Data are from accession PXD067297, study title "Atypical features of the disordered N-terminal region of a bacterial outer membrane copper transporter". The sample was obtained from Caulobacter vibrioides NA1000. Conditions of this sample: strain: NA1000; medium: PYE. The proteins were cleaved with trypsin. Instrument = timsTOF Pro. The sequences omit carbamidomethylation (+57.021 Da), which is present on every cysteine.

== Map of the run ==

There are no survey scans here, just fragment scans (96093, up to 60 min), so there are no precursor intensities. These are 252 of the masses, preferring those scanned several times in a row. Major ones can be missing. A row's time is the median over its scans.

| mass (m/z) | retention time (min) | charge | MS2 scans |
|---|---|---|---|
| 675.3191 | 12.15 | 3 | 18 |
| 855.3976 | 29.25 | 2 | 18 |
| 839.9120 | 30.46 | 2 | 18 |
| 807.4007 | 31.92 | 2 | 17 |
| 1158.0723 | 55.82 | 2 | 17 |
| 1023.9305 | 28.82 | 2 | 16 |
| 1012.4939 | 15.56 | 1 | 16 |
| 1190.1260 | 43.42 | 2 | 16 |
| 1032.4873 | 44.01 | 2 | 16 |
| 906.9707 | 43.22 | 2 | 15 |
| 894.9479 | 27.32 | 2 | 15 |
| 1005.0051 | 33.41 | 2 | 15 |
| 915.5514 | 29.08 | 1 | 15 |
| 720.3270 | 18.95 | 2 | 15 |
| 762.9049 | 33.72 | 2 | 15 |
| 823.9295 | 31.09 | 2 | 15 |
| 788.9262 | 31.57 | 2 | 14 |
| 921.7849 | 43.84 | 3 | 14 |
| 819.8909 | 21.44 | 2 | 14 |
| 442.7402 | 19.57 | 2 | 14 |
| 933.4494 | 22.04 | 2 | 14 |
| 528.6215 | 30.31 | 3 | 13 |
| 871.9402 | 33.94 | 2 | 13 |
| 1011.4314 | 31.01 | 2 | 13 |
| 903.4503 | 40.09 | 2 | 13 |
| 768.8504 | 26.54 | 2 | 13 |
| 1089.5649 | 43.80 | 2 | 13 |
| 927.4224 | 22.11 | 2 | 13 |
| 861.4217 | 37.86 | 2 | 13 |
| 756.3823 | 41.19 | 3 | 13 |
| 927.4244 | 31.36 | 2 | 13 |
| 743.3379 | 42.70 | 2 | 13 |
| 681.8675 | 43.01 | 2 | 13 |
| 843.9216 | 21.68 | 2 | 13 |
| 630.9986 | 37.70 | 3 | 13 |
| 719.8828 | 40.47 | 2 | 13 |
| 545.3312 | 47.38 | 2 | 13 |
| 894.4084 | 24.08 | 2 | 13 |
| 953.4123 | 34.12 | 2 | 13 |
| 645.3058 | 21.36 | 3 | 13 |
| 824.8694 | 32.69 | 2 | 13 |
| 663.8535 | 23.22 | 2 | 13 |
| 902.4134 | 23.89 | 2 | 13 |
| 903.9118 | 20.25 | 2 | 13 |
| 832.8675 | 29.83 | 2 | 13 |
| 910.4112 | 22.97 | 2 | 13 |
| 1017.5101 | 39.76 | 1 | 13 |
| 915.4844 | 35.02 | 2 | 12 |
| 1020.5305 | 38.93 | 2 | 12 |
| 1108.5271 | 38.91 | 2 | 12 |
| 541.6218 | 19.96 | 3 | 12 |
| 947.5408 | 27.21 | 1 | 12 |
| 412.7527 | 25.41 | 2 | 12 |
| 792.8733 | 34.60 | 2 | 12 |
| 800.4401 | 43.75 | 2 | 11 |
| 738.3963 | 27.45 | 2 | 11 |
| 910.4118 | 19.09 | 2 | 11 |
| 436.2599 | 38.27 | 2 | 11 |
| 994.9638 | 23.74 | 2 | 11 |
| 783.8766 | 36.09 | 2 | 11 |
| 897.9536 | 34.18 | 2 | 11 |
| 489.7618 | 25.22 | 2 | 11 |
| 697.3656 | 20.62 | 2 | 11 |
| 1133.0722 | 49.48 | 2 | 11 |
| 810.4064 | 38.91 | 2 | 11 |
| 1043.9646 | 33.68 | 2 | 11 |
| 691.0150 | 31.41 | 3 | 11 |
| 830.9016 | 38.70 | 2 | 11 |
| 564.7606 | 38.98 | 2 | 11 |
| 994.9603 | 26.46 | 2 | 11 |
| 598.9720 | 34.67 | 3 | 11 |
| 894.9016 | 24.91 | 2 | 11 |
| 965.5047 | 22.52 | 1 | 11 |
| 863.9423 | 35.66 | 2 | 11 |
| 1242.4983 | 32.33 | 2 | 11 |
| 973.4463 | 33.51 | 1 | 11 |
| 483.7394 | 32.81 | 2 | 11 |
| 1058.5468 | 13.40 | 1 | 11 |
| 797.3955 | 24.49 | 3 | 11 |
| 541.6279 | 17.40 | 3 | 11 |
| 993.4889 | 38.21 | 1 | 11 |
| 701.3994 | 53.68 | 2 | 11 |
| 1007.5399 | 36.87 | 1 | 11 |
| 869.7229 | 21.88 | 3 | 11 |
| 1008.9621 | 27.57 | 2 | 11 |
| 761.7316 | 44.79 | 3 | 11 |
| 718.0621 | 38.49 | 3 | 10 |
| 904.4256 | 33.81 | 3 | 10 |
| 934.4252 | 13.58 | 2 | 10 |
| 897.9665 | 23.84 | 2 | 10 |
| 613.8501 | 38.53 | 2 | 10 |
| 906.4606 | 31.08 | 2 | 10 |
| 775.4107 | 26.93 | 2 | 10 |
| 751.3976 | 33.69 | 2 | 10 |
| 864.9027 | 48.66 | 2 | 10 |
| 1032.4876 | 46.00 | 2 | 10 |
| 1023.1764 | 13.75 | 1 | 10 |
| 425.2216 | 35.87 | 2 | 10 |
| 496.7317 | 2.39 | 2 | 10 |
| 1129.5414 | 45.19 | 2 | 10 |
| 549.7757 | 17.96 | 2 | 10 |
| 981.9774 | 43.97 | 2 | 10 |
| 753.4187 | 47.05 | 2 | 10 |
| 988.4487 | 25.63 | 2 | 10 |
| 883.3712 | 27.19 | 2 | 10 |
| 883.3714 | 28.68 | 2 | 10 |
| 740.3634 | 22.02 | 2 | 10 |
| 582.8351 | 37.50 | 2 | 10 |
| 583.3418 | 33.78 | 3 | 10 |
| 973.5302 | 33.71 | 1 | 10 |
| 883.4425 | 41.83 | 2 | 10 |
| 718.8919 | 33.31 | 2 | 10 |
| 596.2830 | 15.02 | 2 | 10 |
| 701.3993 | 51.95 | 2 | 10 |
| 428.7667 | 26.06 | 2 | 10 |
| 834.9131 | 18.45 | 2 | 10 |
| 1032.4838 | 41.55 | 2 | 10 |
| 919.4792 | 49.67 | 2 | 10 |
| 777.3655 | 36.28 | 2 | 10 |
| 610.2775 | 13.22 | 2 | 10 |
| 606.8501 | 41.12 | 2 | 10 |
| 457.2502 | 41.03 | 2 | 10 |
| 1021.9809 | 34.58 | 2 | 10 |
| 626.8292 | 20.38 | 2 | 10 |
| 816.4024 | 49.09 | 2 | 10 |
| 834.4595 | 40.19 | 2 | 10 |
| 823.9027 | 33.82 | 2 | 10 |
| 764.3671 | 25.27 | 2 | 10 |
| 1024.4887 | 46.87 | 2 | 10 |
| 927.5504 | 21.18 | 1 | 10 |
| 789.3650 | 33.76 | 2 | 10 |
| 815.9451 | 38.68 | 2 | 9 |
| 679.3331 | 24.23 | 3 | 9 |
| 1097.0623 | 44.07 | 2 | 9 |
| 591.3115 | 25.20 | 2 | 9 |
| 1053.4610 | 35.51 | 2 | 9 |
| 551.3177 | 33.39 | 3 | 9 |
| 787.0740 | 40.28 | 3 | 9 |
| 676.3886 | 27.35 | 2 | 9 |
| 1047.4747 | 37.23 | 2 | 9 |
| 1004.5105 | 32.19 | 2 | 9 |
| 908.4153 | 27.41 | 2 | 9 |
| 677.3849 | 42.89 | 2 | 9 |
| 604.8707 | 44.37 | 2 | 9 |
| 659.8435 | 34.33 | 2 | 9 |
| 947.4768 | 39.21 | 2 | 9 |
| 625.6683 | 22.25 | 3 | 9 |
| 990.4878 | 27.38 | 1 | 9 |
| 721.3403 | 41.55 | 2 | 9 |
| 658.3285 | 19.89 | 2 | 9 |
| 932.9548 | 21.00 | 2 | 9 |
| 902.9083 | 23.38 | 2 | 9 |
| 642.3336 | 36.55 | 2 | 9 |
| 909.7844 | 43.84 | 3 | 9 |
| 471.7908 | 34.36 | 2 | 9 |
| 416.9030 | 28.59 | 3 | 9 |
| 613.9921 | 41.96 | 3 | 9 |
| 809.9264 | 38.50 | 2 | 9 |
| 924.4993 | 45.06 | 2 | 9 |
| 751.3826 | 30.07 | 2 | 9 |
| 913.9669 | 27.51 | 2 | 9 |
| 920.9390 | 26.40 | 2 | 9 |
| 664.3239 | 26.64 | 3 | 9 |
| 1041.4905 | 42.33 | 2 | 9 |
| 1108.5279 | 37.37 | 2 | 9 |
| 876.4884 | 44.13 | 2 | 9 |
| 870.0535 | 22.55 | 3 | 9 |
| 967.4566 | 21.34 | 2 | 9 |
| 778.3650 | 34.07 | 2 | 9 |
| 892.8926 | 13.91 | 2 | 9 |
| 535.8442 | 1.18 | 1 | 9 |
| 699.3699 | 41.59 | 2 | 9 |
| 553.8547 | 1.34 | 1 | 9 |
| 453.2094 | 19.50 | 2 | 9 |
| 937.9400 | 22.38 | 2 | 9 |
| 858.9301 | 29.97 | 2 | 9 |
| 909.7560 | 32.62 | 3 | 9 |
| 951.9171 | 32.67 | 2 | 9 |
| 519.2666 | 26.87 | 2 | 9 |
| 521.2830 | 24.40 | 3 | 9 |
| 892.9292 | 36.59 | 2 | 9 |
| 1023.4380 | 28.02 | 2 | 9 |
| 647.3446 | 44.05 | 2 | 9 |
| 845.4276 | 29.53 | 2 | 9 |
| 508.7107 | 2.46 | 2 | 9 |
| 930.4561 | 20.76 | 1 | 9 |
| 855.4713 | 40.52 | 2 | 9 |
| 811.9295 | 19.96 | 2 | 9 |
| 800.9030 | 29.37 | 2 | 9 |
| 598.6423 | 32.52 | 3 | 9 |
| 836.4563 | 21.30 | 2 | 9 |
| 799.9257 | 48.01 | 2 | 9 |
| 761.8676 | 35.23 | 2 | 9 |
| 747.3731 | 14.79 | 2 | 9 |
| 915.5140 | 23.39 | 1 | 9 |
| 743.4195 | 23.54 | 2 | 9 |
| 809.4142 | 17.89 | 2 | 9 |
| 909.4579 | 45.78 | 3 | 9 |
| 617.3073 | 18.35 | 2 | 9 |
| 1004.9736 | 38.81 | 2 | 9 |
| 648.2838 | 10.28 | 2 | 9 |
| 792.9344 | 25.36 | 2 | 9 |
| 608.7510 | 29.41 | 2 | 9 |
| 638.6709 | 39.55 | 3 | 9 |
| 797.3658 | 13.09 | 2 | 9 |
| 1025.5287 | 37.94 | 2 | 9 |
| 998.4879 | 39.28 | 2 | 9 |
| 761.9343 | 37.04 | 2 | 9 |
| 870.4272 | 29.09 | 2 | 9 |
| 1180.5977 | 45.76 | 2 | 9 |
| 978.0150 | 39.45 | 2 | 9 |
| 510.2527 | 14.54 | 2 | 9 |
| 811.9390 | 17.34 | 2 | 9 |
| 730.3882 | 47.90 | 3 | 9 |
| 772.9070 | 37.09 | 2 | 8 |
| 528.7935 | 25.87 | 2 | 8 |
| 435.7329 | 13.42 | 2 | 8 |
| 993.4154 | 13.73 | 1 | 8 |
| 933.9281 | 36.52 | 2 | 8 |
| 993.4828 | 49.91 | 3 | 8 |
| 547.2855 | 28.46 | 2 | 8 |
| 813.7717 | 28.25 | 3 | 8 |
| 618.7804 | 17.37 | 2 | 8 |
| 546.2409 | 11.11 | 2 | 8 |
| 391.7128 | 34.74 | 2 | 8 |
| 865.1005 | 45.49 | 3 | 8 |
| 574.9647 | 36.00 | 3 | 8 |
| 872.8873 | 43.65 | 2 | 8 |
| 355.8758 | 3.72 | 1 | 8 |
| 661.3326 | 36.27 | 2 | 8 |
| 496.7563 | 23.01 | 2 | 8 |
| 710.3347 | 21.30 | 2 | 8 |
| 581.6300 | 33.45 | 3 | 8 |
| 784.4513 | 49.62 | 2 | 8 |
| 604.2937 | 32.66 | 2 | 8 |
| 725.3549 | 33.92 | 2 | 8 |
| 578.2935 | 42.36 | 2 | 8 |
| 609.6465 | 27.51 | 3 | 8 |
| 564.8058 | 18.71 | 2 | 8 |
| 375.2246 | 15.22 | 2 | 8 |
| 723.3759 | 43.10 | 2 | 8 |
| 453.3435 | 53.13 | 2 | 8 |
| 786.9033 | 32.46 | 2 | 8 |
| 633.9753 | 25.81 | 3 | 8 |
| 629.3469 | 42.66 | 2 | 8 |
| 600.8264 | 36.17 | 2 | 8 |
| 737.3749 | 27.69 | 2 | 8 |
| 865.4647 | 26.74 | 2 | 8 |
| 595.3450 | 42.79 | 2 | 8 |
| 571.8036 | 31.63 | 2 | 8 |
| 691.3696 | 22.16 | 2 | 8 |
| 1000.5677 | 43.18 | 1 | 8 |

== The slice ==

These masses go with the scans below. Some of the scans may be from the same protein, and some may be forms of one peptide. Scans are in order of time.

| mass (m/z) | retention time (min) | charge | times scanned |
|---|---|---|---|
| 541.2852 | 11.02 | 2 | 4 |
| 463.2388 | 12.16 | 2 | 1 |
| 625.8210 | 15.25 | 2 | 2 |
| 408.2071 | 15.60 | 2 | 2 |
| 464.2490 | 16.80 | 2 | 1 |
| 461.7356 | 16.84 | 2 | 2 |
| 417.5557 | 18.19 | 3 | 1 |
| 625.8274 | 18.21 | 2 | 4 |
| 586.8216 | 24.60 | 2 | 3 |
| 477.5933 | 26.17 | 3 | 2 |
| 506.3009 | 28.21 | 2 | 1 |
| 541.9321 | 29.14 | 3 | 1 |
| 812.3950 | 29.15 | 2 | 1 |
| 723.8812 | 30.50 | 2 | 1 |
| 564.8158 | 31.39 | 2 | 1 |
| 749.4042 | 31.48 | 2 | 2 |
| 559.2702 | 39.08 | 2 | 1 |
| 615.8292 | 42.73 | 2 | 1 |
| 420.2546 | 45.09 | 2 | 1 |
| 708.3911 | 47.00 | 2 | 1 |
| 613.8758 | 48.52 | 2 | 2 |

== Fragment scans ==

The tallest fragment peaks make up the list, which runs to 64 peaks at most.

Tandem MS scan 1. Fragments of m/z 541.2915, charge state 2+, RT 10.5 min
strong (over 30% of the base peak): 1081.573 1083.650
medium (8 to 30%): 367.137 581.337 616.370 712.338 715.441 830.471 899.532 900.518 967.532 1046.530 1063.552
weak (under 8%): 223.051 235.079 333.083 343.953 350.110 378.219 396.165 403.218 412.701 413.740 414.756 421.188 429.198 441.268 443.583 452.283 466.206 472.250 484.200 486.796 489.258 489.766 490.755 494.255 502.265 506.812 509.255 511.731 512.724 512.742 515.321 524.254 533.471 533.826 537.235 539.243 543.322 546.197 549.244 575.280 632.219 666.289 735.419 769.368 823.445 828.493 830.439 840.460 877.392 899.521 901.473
Matched peaks:
  616.370 y5
  715.441 y6 +V
  830.471 y7 +D
  967.532 y8 +H
  367.137 b3 +NHD
  466.206 b4 +V
  537.235 b5 +A
  666.289 b6 +E
  235.079 b2-NH3
  350.110 b3-NH3
  1081.573 p
Possible identities: {"NHDVAELKR": "confident"}

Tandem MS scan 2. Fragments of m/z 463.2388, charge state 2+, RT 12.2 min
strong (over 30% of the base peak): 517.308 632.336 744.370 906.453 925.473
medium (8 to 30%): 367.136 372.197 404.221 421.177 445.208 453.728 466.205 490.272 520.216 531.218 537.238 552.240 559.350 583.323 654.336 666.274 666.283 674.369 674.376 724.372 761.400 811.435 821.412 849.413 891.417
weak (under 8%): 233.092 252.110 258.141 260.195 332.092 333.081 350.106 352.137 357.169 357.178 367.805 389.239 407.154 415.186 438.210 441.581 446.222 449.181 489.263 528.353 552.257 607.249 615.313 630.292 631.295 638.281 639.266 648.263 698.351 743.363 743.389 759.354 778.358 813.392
Compared with scan 1, this peptide measures about 156.11 Da lighter. The peaks in common include that scan's b3, b4, b5 and b6. Moved by the same mass: scan 1's y7 to 674.369 (y6 here), y8 to 811.435 (y7 here).
Matched peaks:
  260.195 y2 +LK
  389.239 y3 +E
  559.350 y5 +VA
  674.369 y6 +D
  811.435 y7 +H
  252.110 b2 +NH
  367.136 b3 +D
  466.205 b4 +V
  537.238 b5 +A
  666.283 b6 +E
  350.106 b3-NH3
  449.181 b4-NH3
  520.216 b5-NH3
  648.263 b6-H2O
  438.210 a4
  925.473 p
Possible identities: {"NHDVAELK": "confident"}

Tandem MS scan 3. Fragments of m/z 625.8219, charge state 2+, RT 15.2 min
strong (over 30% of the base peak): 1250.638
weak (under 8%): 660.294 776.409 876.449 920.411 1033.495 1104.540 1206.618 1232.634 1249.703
Matched peaks:
  660.294 b6
  920.411 b8 +PY
  1033.495 b9 +L
  1104.540 b10 +A
  1250.638 p
Possible identities: {"TREDTGPYLAK": "probable"}

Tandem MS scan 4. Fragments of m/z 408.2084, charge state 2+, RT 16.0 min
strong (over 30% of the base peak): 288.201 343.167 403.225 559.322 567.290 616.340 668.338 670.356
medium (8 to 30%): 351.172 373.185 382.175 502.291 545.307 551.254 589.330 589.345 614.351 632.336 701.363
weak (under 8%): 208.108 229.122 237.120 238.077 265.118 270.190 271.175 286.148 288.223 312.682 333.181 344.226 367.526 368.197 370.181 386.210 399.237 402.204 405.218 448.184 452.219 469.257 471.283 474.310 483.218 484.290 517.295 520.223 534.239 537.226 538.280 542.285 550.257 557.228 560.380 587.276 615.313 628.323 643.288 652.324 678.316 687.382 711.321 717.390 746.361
Matched peaks:
  567.290 y5
  668.338 y6 +T
  483.218 b4
  386.210 y4-H2O
  550.257 y5-NH3
Possible identities: {"FTYATGR": "possible"}

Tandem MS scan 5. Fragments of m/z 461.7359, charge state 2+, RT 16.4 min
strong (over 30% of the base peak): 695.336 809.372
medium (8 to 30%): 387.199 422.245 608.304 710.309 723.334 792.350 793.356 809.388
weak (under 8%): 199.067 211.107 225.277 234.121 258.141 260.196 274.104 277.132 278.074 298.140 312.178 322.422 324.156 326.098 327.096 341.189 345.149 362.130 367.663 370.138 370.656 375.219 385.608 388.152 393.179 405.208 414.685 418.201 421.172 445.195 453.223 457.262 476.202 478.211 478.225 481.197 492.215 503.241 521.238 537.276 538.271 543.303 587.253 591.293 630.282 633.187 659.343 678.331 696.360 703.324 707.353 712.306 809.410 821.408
Matched peaks:
  422.245 y3 +FQK
  537.276 y4 +D
  608.304 y5 +A
  695.336 y6 +S
  809.372 y7 +N
  258.141 y2-NH3
  405.208 y3-NH3
  792.350 y7-NH3
  211.107 b2-NH3
  298.140 b3-NH3
  630.282 b6-H2O
  453.223 p-NH3++
  274.104 SAD internal
  421.172 SADF internal
Possible identities: {"LNSADFQK": "confident"}

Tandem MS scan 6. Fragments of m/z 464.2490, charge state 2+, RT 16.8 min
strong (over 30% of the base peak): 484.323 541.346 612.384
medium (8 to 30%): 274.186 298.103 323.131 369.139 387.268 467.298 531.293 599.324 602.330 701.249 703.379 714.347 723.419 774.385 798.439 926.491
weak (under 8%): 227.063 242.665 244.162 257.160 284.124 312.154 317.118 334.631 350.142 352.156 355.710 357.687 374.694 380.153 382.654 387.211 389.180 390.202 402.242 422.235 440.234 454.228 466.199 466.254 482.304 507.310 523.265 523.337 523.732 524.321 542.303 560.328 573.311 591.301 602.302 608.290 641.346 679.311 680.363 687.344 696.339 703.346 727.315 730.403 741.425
Matched peaks:
  274.186 y2 +VR
  387.268 y3 +I
  484.323 y4 +P
  242.665 y4++
  541.346 y5 +G
  612.384 y6 +A
  741.425 y7 +E
  798.439 y8 +G
  257.160 y2-NH3
  467.298 y4-NH3
  524.321 y5-NH3
  723.419 y7-H2O
  298.103 b3-H2O
  369.139 b4-H2O
Possible identities: {"EGEAGPIVR": "confident"}

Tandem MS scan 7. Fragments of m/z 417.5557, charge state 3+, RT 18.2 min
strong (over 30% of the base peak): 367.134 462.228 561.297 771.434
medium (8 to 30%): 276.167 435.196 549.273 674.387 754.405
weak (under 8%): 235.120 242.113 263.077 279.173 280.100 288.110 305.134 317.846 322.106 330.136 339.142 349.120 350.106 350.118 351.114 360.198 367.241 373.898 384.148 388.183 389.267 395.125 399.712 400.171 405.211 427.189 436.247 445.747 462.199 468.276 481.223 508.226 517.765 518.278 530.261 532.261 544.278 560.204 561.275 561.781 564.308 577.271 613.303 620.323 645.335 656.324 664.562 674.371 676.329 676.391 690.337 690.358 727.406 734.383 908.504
Matched peaks:
  276.167 y2 +TR
  405.211 y3 +E
  462.228 y4 +G
  561.297 y5 +V
  674.387 y6 +L
  771.434 y7 +P
  908.504 y8 +H
  577.271 b5
  690.358 b6 +L
  388.183 y3-NH3
  544.278 y5-NH3
  754.405 y7-NH3
  445.747 y8-H2O++
  530.261 b10-NH3++
  235.120 HP internal
  367.134 NDH internal
Possible identities: {"LNDHPLVGETR": "confident"}

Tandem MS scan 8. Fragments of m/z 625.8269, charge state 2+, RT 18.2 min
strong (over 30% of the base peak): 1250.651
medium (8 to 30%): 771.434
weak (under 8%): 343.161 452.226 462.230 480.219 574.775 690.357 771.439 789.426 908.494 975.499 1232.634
The same neutral mass as scan 7, at another charge and at about the same time. Shared peaks include that scan's b6, y4, y7 and y8.
Matched peaks:
  462.230 y4
  771.434 y7 +PLV
  908.494 y8 +H
  343.161 b3 +LND
  480.219 b4 +H
  690.357 b6 +PL
  789.426 b7 +V
  452.226 a4
  1250.651 p
Possible identities: {"LNDHPLVGETR": "confident"}

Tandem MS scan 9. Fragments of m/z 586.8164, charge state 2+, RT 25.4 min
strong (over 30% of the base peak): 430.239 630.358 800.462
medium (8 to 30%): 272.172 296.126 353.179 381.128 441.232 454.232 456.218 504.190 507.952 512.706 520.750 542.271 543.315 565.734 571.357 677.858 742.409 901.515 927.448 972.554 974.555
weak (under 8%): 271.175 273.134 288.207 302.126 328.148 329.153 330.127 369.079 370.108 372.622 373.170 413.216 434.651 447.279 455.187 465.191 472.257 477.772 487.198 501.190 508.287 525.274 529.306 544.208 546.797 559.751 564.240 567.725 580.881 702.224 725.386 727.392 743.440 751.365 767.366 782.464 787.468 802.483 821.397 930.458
Matched peaks:
  430.239 y4
  529.306 y5 +V
  630.358 y6 +T
  743.440 y7 +L
  800.462 y8 +G
  901.515 y9 +T
  972.554 y10 +A
  373.170 b4
  413.216 y4-NH3
  782.464 y8-H2O
  477.772 y10-H2O++
  525.274 b6-H2O
  725.386 b8-H2O
Possible identities: {"AEATGLTVPGTR": "confident"}

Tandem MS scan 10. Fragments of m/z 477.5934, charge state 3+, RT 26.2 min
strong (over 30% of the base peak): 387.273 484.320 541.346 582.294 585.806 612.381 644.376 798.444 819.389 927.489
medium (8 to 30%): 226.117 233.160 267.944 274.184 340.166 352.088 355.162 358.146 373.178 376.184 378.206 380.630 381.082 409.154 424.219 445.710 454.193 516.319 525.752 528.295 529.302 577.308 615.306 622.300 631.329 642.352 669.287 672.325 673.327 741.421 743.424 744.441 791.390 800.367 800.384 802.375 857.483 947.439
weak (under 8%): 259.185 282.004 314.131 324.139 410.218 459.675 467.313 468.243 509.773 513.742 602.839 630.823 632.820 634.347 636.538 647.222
Relative to scan 6, this peptide measures about 503.27 Da heavier. Shared peaks include scan 6's y2, y3, y4, y5, y6, y7 and y8.
Matched peaks:
  274.184 y2 +VR
  387.273 y3 +I
  484.320 y4 +P
  541.346 y5 +G
  612.381 y6 +A
  741.421 y7 +E
  798.444 y8 +G
  927.489 y9 +E
  528.295 y10++ +K
  585.806 y11++ +D
  642.352 y12++ +L
  376.184 b3 +FLD
  819.389 b7
  445.710 b8++ +A
  947.439 b9 +G
  615.306 b5-H2O
  672.325 b6-H2O
  673.327 b6-NH3
  802.375 b7-NH3
  513.742 b10-H2O++
  791.390 a7
  226.117 AGP internal
  355.162 EAGP internal
Possible identities: {"FLDKEGEAGPIVR": "confident"}

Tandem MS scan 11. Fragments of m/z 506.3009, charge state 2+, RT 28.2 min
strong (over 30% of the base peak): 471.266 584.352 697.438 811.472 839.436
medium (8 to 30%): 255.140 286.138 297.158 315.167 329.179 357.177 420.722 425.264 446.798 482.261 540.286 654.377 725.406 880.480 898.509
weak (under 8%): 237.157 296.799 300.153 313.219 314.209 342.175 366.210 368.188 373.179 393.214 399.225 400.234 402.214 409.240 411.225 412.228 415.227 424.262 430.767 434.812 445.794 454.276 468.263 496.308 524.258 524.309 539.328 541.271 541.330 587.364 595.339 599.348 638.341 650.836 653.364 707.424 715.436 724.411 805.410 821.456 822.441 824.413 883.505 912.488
Matched peaks:
  400.234 y3 +QPR
  471.266 y4 +A
  584.352 y5 +L
  697.438 y6 +L
  811.472 y7 +N
  898.509 y8 +S
  315.167 b3 +LSN
  541.330 b5 +LL
  255.140 y2-NH3
  297.158 b3-H2O
  411.225 b4-NH3
  524.309 b5-NH3
  595.339 b6-NH3
Possible identities: {"LSNLLAQPR": "confident"}
Looks chimeric with: GLDALDLHR (2+, m/z 505.27): b3 286.138, b4 357.177, y3 425.264, y4 540.286, y6 724.411, y7 839.436

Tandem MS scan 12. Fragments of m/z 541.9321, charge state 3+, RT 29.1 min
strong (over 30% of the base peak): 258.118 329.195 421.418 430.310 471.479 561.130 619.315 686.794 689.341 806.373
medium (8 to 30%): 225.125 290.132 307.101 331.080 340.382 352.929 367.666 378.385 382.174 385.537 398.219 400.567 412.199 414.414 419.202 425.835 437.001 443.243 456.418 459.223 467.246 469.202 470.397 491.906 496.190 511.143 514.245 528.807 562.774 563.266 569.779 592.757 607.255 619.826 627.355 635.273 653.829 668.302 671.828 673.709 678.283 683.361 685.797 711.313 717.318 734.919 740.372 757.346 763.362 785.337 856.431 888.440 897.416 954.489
Matched peaks:
  329.195 y3 +PGR
  569.779 y9++
  619.315 y10++ +V
  740.372 y13++ +GGQ
  563.266 y5-NH3
  469.202 b6-NH3
  785.337 b8-H2O
Possible identities: {"SGGGQVWMQINHPGR": "probable"}

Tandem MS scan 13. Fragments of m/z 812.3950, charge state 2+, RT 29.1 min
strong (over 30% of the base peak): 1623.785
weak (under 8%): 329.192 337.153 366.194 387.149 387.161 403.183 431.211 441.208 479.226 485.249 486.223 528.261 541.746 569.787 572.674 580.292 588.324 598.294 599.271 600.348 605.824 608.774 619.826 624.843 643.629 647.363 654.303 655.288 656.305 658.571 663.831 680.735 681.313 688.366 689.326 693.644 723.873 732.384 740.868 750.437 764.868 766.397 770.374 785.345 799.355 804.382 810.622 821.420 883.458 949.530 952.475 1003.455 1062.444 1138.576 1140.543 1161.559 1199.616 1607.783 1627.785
Matched peaks:
  329.192 y3 +PGR
  580.292 y5 +NH
  952.475 y8 +MQI
  569.787 y9++ +W
  387.161 b5
  486.223 b6 +V
  654.303 b7-H2O
  655.288 b7-NH3
  785.345 b8-H2O
  1623.785 p
Possible identities: {"SGGGQVWMQINHPGR": "probable"}

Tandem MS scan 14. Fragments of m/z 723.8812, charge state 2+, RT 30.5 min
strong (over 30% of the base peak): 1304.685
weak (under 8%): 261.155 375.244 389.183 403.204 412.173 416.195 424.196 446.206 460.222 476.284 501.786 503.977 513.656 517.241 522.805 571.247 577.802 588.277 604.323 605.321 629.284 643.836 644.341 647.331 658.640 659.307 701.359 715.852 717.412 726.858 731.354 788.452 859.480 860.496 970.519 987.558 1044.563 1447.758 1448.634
Matched peaks:
  261.155 y2 +NK
  604.323 y5 +ETL
  717.412 y6 +I
  788.452 y7 +A
  859.480 y8 +A
  987.558 y9 +Q
  1044.563 y10 +G
  1304.685 y12 +PY
  403.204 b4
  460.222 b5 +G
  588.277 b6 +Q
  659.307 b7 +A
  970.519 y9-NH3
  643.836 y12-H2O++
  644.341 y12-NH3++
  571.247 b6-NH3
  389.183 APYG internal
  517.241 PYGQA internal
Possible identities: {"AAPYGQAAIETLNK": "confident"}

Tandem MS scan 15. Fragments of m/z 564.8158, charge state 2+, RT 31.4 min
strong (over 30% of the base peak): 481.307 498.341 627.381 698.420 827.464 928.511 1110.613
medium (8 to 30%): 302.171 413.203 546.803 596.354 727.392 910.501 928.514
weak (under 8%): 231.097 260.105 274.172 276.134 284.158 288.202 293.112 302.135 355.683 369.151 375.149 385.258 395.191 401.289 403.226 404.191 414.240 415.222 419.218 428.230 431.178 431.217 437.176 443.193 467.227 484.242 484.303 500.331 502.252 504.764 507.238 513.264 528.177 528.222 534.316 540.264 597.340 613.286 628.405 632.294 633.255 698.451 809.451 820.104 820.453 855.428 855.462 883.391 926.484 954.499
Matched peaks:
  288.202 y2 +LR
  401.289 y3 +I
  498.341 y4 +P
  627.381 y5 +E
  698.420 y6 +A
  827.464 y7 +E
  414.240 y7++
  928.511 y8 +T
  302.171 b3 +SLT
  431.217 b4 +E
  502.252 b5 +A
  481.307 y4-NH3
  809.451 y7-H2O
  910.501 y8-H2O
  284.158 b3-H2O
  413.203 b4-H2O
  484.242 b5-H2O
  613.286 b6-H2O
  274.172 a3
  231.097 TE internal
  302.135 TEA internal
  415.222 LTEA internal
  431.178 TEAE internal
Possible identities: {"SLTEAEPILR": "confident"}
Looks chimeric with: GFAQMNPPIR (2+, m/z 565.79): b3 276.134, y3 385.258, b4 404.191, y5 596.354, y6 727.392, y8 926.484

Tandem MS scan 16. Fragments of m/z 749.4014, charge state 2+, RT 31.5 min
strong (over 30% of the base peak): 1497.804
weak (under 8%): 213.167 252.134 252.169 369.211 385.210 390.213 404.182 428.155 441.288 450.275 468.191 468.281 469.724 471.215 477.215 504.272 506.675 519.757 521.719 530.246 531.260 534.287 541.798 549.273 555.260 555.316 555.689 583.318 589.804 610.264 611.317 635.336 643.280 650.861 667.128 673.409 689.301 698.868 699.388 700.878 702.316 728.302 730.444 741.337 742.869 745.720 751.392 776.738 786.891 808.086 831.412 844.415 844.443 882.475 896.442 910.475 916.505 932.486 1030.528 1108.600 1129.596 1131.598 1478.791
Matched peaks:
  390.213 y4
  673.409 y7 +AVL
  1030.528 y11
  1129.596 y12 +V
  698.868 y15++ +PGL
  369.211 b4
  468.281 b5 +V
  583.318 b6 +D
  896.442 b10
  1108.600 b12 +VL
  450.275 b5-H2O
  555.316 a6
  1497.804 p
Possible identities: {"TPGLVDGQGAVLASGR": "probable"}

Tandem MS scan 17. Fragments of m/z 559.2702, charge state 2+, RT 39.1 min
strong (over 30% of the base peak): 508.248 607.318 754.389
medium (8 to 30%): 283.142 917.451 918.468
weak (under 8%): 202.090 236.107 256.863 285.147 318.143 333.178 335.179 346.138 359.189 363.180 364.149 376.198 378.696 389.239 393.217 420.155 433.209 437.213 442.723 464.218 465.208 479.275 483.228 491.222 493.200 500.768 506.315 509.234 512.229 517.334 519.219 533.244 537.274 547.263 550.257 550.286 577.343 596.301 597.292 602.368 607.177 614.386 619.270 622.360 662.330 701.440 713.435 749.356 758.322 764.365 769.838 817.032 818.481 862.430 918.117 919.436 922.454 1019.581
Matched peaks:
  393.217 y3 +FAR
  508.248 y4 +D
  607.318 y5 +V
  754.389 y6 +F
  917.451 y7 +Y
  364.149 b3 +EAY
  376.198 y3-NH3
  491.222 y4-NH3
  346.138 b3-H2O
  493.200 b4-H2O
  550.257 p-H2O++
  433.209 VDFA internal
  509.234 FVDF internal
Possible identities: {"EAYFVDFAR": "confident"}

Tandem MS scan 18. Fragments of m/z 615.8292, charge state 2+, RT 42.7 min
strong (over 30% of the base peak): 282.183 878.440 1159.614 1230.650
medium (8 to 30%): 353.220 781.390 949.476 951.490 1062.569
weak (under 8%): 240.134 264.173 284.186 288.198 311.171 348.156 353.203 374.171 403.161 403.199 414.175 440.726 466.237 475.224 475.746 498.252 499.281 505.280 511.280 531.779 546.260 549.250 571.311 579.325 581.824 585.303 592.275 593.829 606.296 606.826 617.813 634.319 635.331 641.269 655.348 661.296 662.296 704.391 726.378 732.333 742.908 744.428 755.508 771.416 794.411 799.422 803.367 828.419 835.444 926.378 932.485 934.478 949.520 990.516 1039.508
Matched peaks:
  505.280 y4
  634.319 y5 +E
  781.390 y6 +F
  878.440 y7 +P
  949.476 y8 +A
  1062.569 y9 +L
  531.779 y9++
  1159.614 y10 +P
  282.183 b3 +APL
  353.220 b4 +A
  726.378 b7 +PFE
  466.237 y8-H2O++
  571.311 y10-H2O++
  264.173 b3-H2O
  579.325 b6-H2O
  606.826 p-H2O++
  1230.650 p
  374.171 PFE internal
  655.348 PLAPFE internal
  661.296 PFETW internal
  732.333 PFETWA internal
Possible identities: {"APLAPFETWAK": "confident"}

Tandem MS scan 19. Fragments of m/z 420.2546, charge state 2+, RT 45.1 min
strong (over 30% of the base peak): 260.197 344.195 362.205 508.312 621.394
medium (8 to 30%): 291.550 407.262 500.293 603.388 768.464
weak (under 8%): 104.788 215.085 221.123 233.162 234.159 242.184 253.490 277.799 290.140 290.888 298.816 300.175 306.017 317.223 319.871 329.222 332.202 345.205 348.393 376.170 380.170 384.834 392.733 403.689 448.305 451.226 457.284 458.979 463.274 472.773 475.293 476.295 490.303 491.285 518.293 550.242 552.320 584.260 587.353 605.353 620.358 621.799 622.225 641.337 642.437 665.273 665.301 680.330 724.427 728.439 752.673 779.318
Matched peaks:
  260.197 y2 +LK
  407.262 y3 +F
  508.312 y4 +T
  621.394 y5 +L
  768.464 y6 +F
  242.184 y2-H2O
  490.303 y4-H2O
  491.285 y4-NH3
  603.388 y5-H2O
  344.195 FLT-H2O internal
  362.205 FLT internal
  475.293 LTFL internal
Possible identities: {"AFLTFLK": "confident"}

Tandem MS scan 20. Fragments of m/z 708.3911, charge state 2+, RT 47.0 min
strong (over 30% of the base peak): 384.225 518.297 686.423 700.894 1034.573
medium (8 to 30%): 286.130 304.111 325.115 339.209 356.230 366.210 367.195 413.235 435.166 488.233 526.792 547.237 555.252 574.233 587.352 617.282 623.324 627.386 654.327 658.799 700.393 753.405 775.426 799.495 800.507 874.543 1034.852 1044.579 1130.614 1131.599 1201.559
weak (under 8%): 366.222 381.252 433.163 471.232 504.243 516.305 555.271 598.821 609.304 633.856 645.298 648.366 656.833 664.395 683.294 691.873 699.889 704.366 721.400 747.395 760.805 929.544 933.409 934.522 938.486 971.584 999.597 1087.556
Matched peaks:
  516.305 y4
  587.352 y5 +A
  686.423 y6 +V
  799.495 y7 +I
  1130.614 y10 +SDE
  488.233 b5
  617.282 b6 +E
  699.889 p-NH3++
Possible identities: {"ALTSDEIVALVER": "probable"}

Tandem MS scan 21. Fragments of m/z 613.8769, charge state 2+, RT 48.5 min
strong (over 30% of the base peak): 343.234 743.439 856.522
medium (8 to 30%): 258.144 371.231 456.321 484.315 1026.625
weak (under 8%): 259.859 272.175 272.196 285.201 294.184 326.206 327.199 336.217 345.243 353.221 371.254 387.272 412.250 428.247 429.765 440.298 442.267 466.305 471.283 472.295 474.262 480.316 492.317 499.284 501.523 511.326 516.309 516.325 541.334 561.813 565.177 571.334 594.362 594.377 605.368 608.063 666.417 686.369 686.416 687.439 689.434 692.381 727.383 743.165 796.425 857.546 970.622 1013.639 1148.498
Matched peaks:
  387.272 y3 +IVR
  516.309 y4 +E
  686.416 y6 +AV
  743.439 y7 +G
  856.522 y8 +I
  1026.625 y10 +GL
  258.144 b3 +SLG
  371.231 b4 +L
  484.315 b5 +I
  541.334 b6 +G
  499.284 y4-NH3
  353.221 b4-H2O
  466.305 b5-H2O
  594.362 b7-H2O
  343.234 a4
  605.368 p-NH3++
Possible identities: {"SLGLIGAVEIVR": "confident"}

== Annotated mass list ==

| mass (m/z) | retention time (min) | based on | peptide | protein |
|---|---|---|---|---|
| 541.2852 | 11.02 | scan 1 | NHDVAELKR | Acetyl ornithine aminotransferase (A0A0H3CBV1) |
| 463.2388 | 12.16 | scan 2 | NHDVAELK | Acetyl ornithine aminotransferase (A0A0H3CBV1) |
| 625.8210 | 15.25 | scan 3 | TREDTGPYLAK | Acetyl ornithine aminotransferase (A0A0H3CBV1) |
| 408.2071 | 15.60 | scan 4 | FTYATGR (only a guess) | Molybdate-binding protein (A0A0H3C4A9), if the peptide is right |
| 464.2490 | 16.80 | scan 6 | EGEAGPIVR | Acetyl ornithine aminotransferase (A0A0H3CBV1) |
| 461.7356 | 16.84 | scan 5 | LNSADFQK | NADH-dependent flavin oxidoreductase (A0A0H3CAY7) |
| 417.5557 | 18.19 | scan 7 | LNDHPLVGETR | Acetyl ornithine aminotransferase (A0A0H3CBV1) |
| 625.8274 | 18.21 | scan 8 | LNDHPLVGETR | Acetyl ornithine aminotransferase (A0A0H3CBV1) |
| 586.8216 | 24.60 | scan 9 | AEATGLTVPGTR | Molybdate-binding protein (A0A0H3C4A9) |
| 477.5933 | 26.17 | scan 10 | FLDKEGEAGPIVR | Acetyl ornithine aminotransferase (A0A0H3CBV1) |
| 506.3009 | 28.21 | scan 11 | LSNLLAQPR | NADH-dependent flavin oxidoreductase (A0A0H3CAY7) |
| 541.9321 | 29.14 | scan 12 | SGGGQVWMQINHPGR | NADH-dependent flavin oxidoreductase (A0A0H3CAY7) |
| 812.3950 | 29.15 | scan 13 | SGGGQVWMQINHPGR | NADH-dependent flavin oxidoreductase (A0A0H3CAY7) |
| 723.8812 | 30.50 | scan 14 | AAPYGQAAIETLNK | Molybdate-binding protein (A0A0H3C4A9) |
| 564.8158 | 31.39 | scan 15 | SLTEAEPILR | Acetyl ornithine aminotransferase (A0A0H3CBV1) |
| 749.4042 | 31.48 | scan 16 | TPGLVDGQGAVLASGR | Molybdate-binding protein (A0A0H3C4A9) |
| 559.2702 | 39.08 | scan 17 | EAYFVDFAR | NADH-dependent flavin oxidoreductase (A0A0H3CAY7) |
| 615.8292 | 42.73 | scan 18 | APLAPFETWAK | NADH-dependent flavin oxidoreductase (A0A0H3CAY7) |
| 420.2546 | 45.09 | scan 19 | AFLTFLK | Molybdate-binding protein (A0A0H3C4A9) |
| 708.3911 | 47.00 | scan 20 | ALTSDEIVALVER | NADH-dependent flavin oxidoreductase (A0A0H3CAY7) |
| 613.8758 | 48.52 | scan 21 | SLGLIGAVEIVR | Acetyl ornithine aminotransferase (A0A0H3CBV1) |

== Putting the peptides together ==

- Scans 1, 2, 3, 6, 7, 8, 10, 15 and 21: 8 peptides of Acetyl ornithine aminotransferase (CCNA_03233, A0A0H3CBV1). These scans cover residues 7-15, 353-363, 368-390, 398-410 and 450-459 of its 467 residues.
- Scans 5, 11, 12, 13, 17, 18 and 20: 6 peptides of NADH-dependent flavin oxidoreductase (CCNA_03179, A0A0H3CAY7). These scans cover residues 84-94, 98-112, 135-156, 229-236 and 289-297 of its 425 residues.
- Scans 9, 14, 16 and 19: 4 peptides of Molybdate-binding protein (CCNA_00331, A0A0H3C4A9). These scans cover residues 90-101, 115-130, 141-154 and 230-236 of its 252 residues. Scan 4 may belong here too.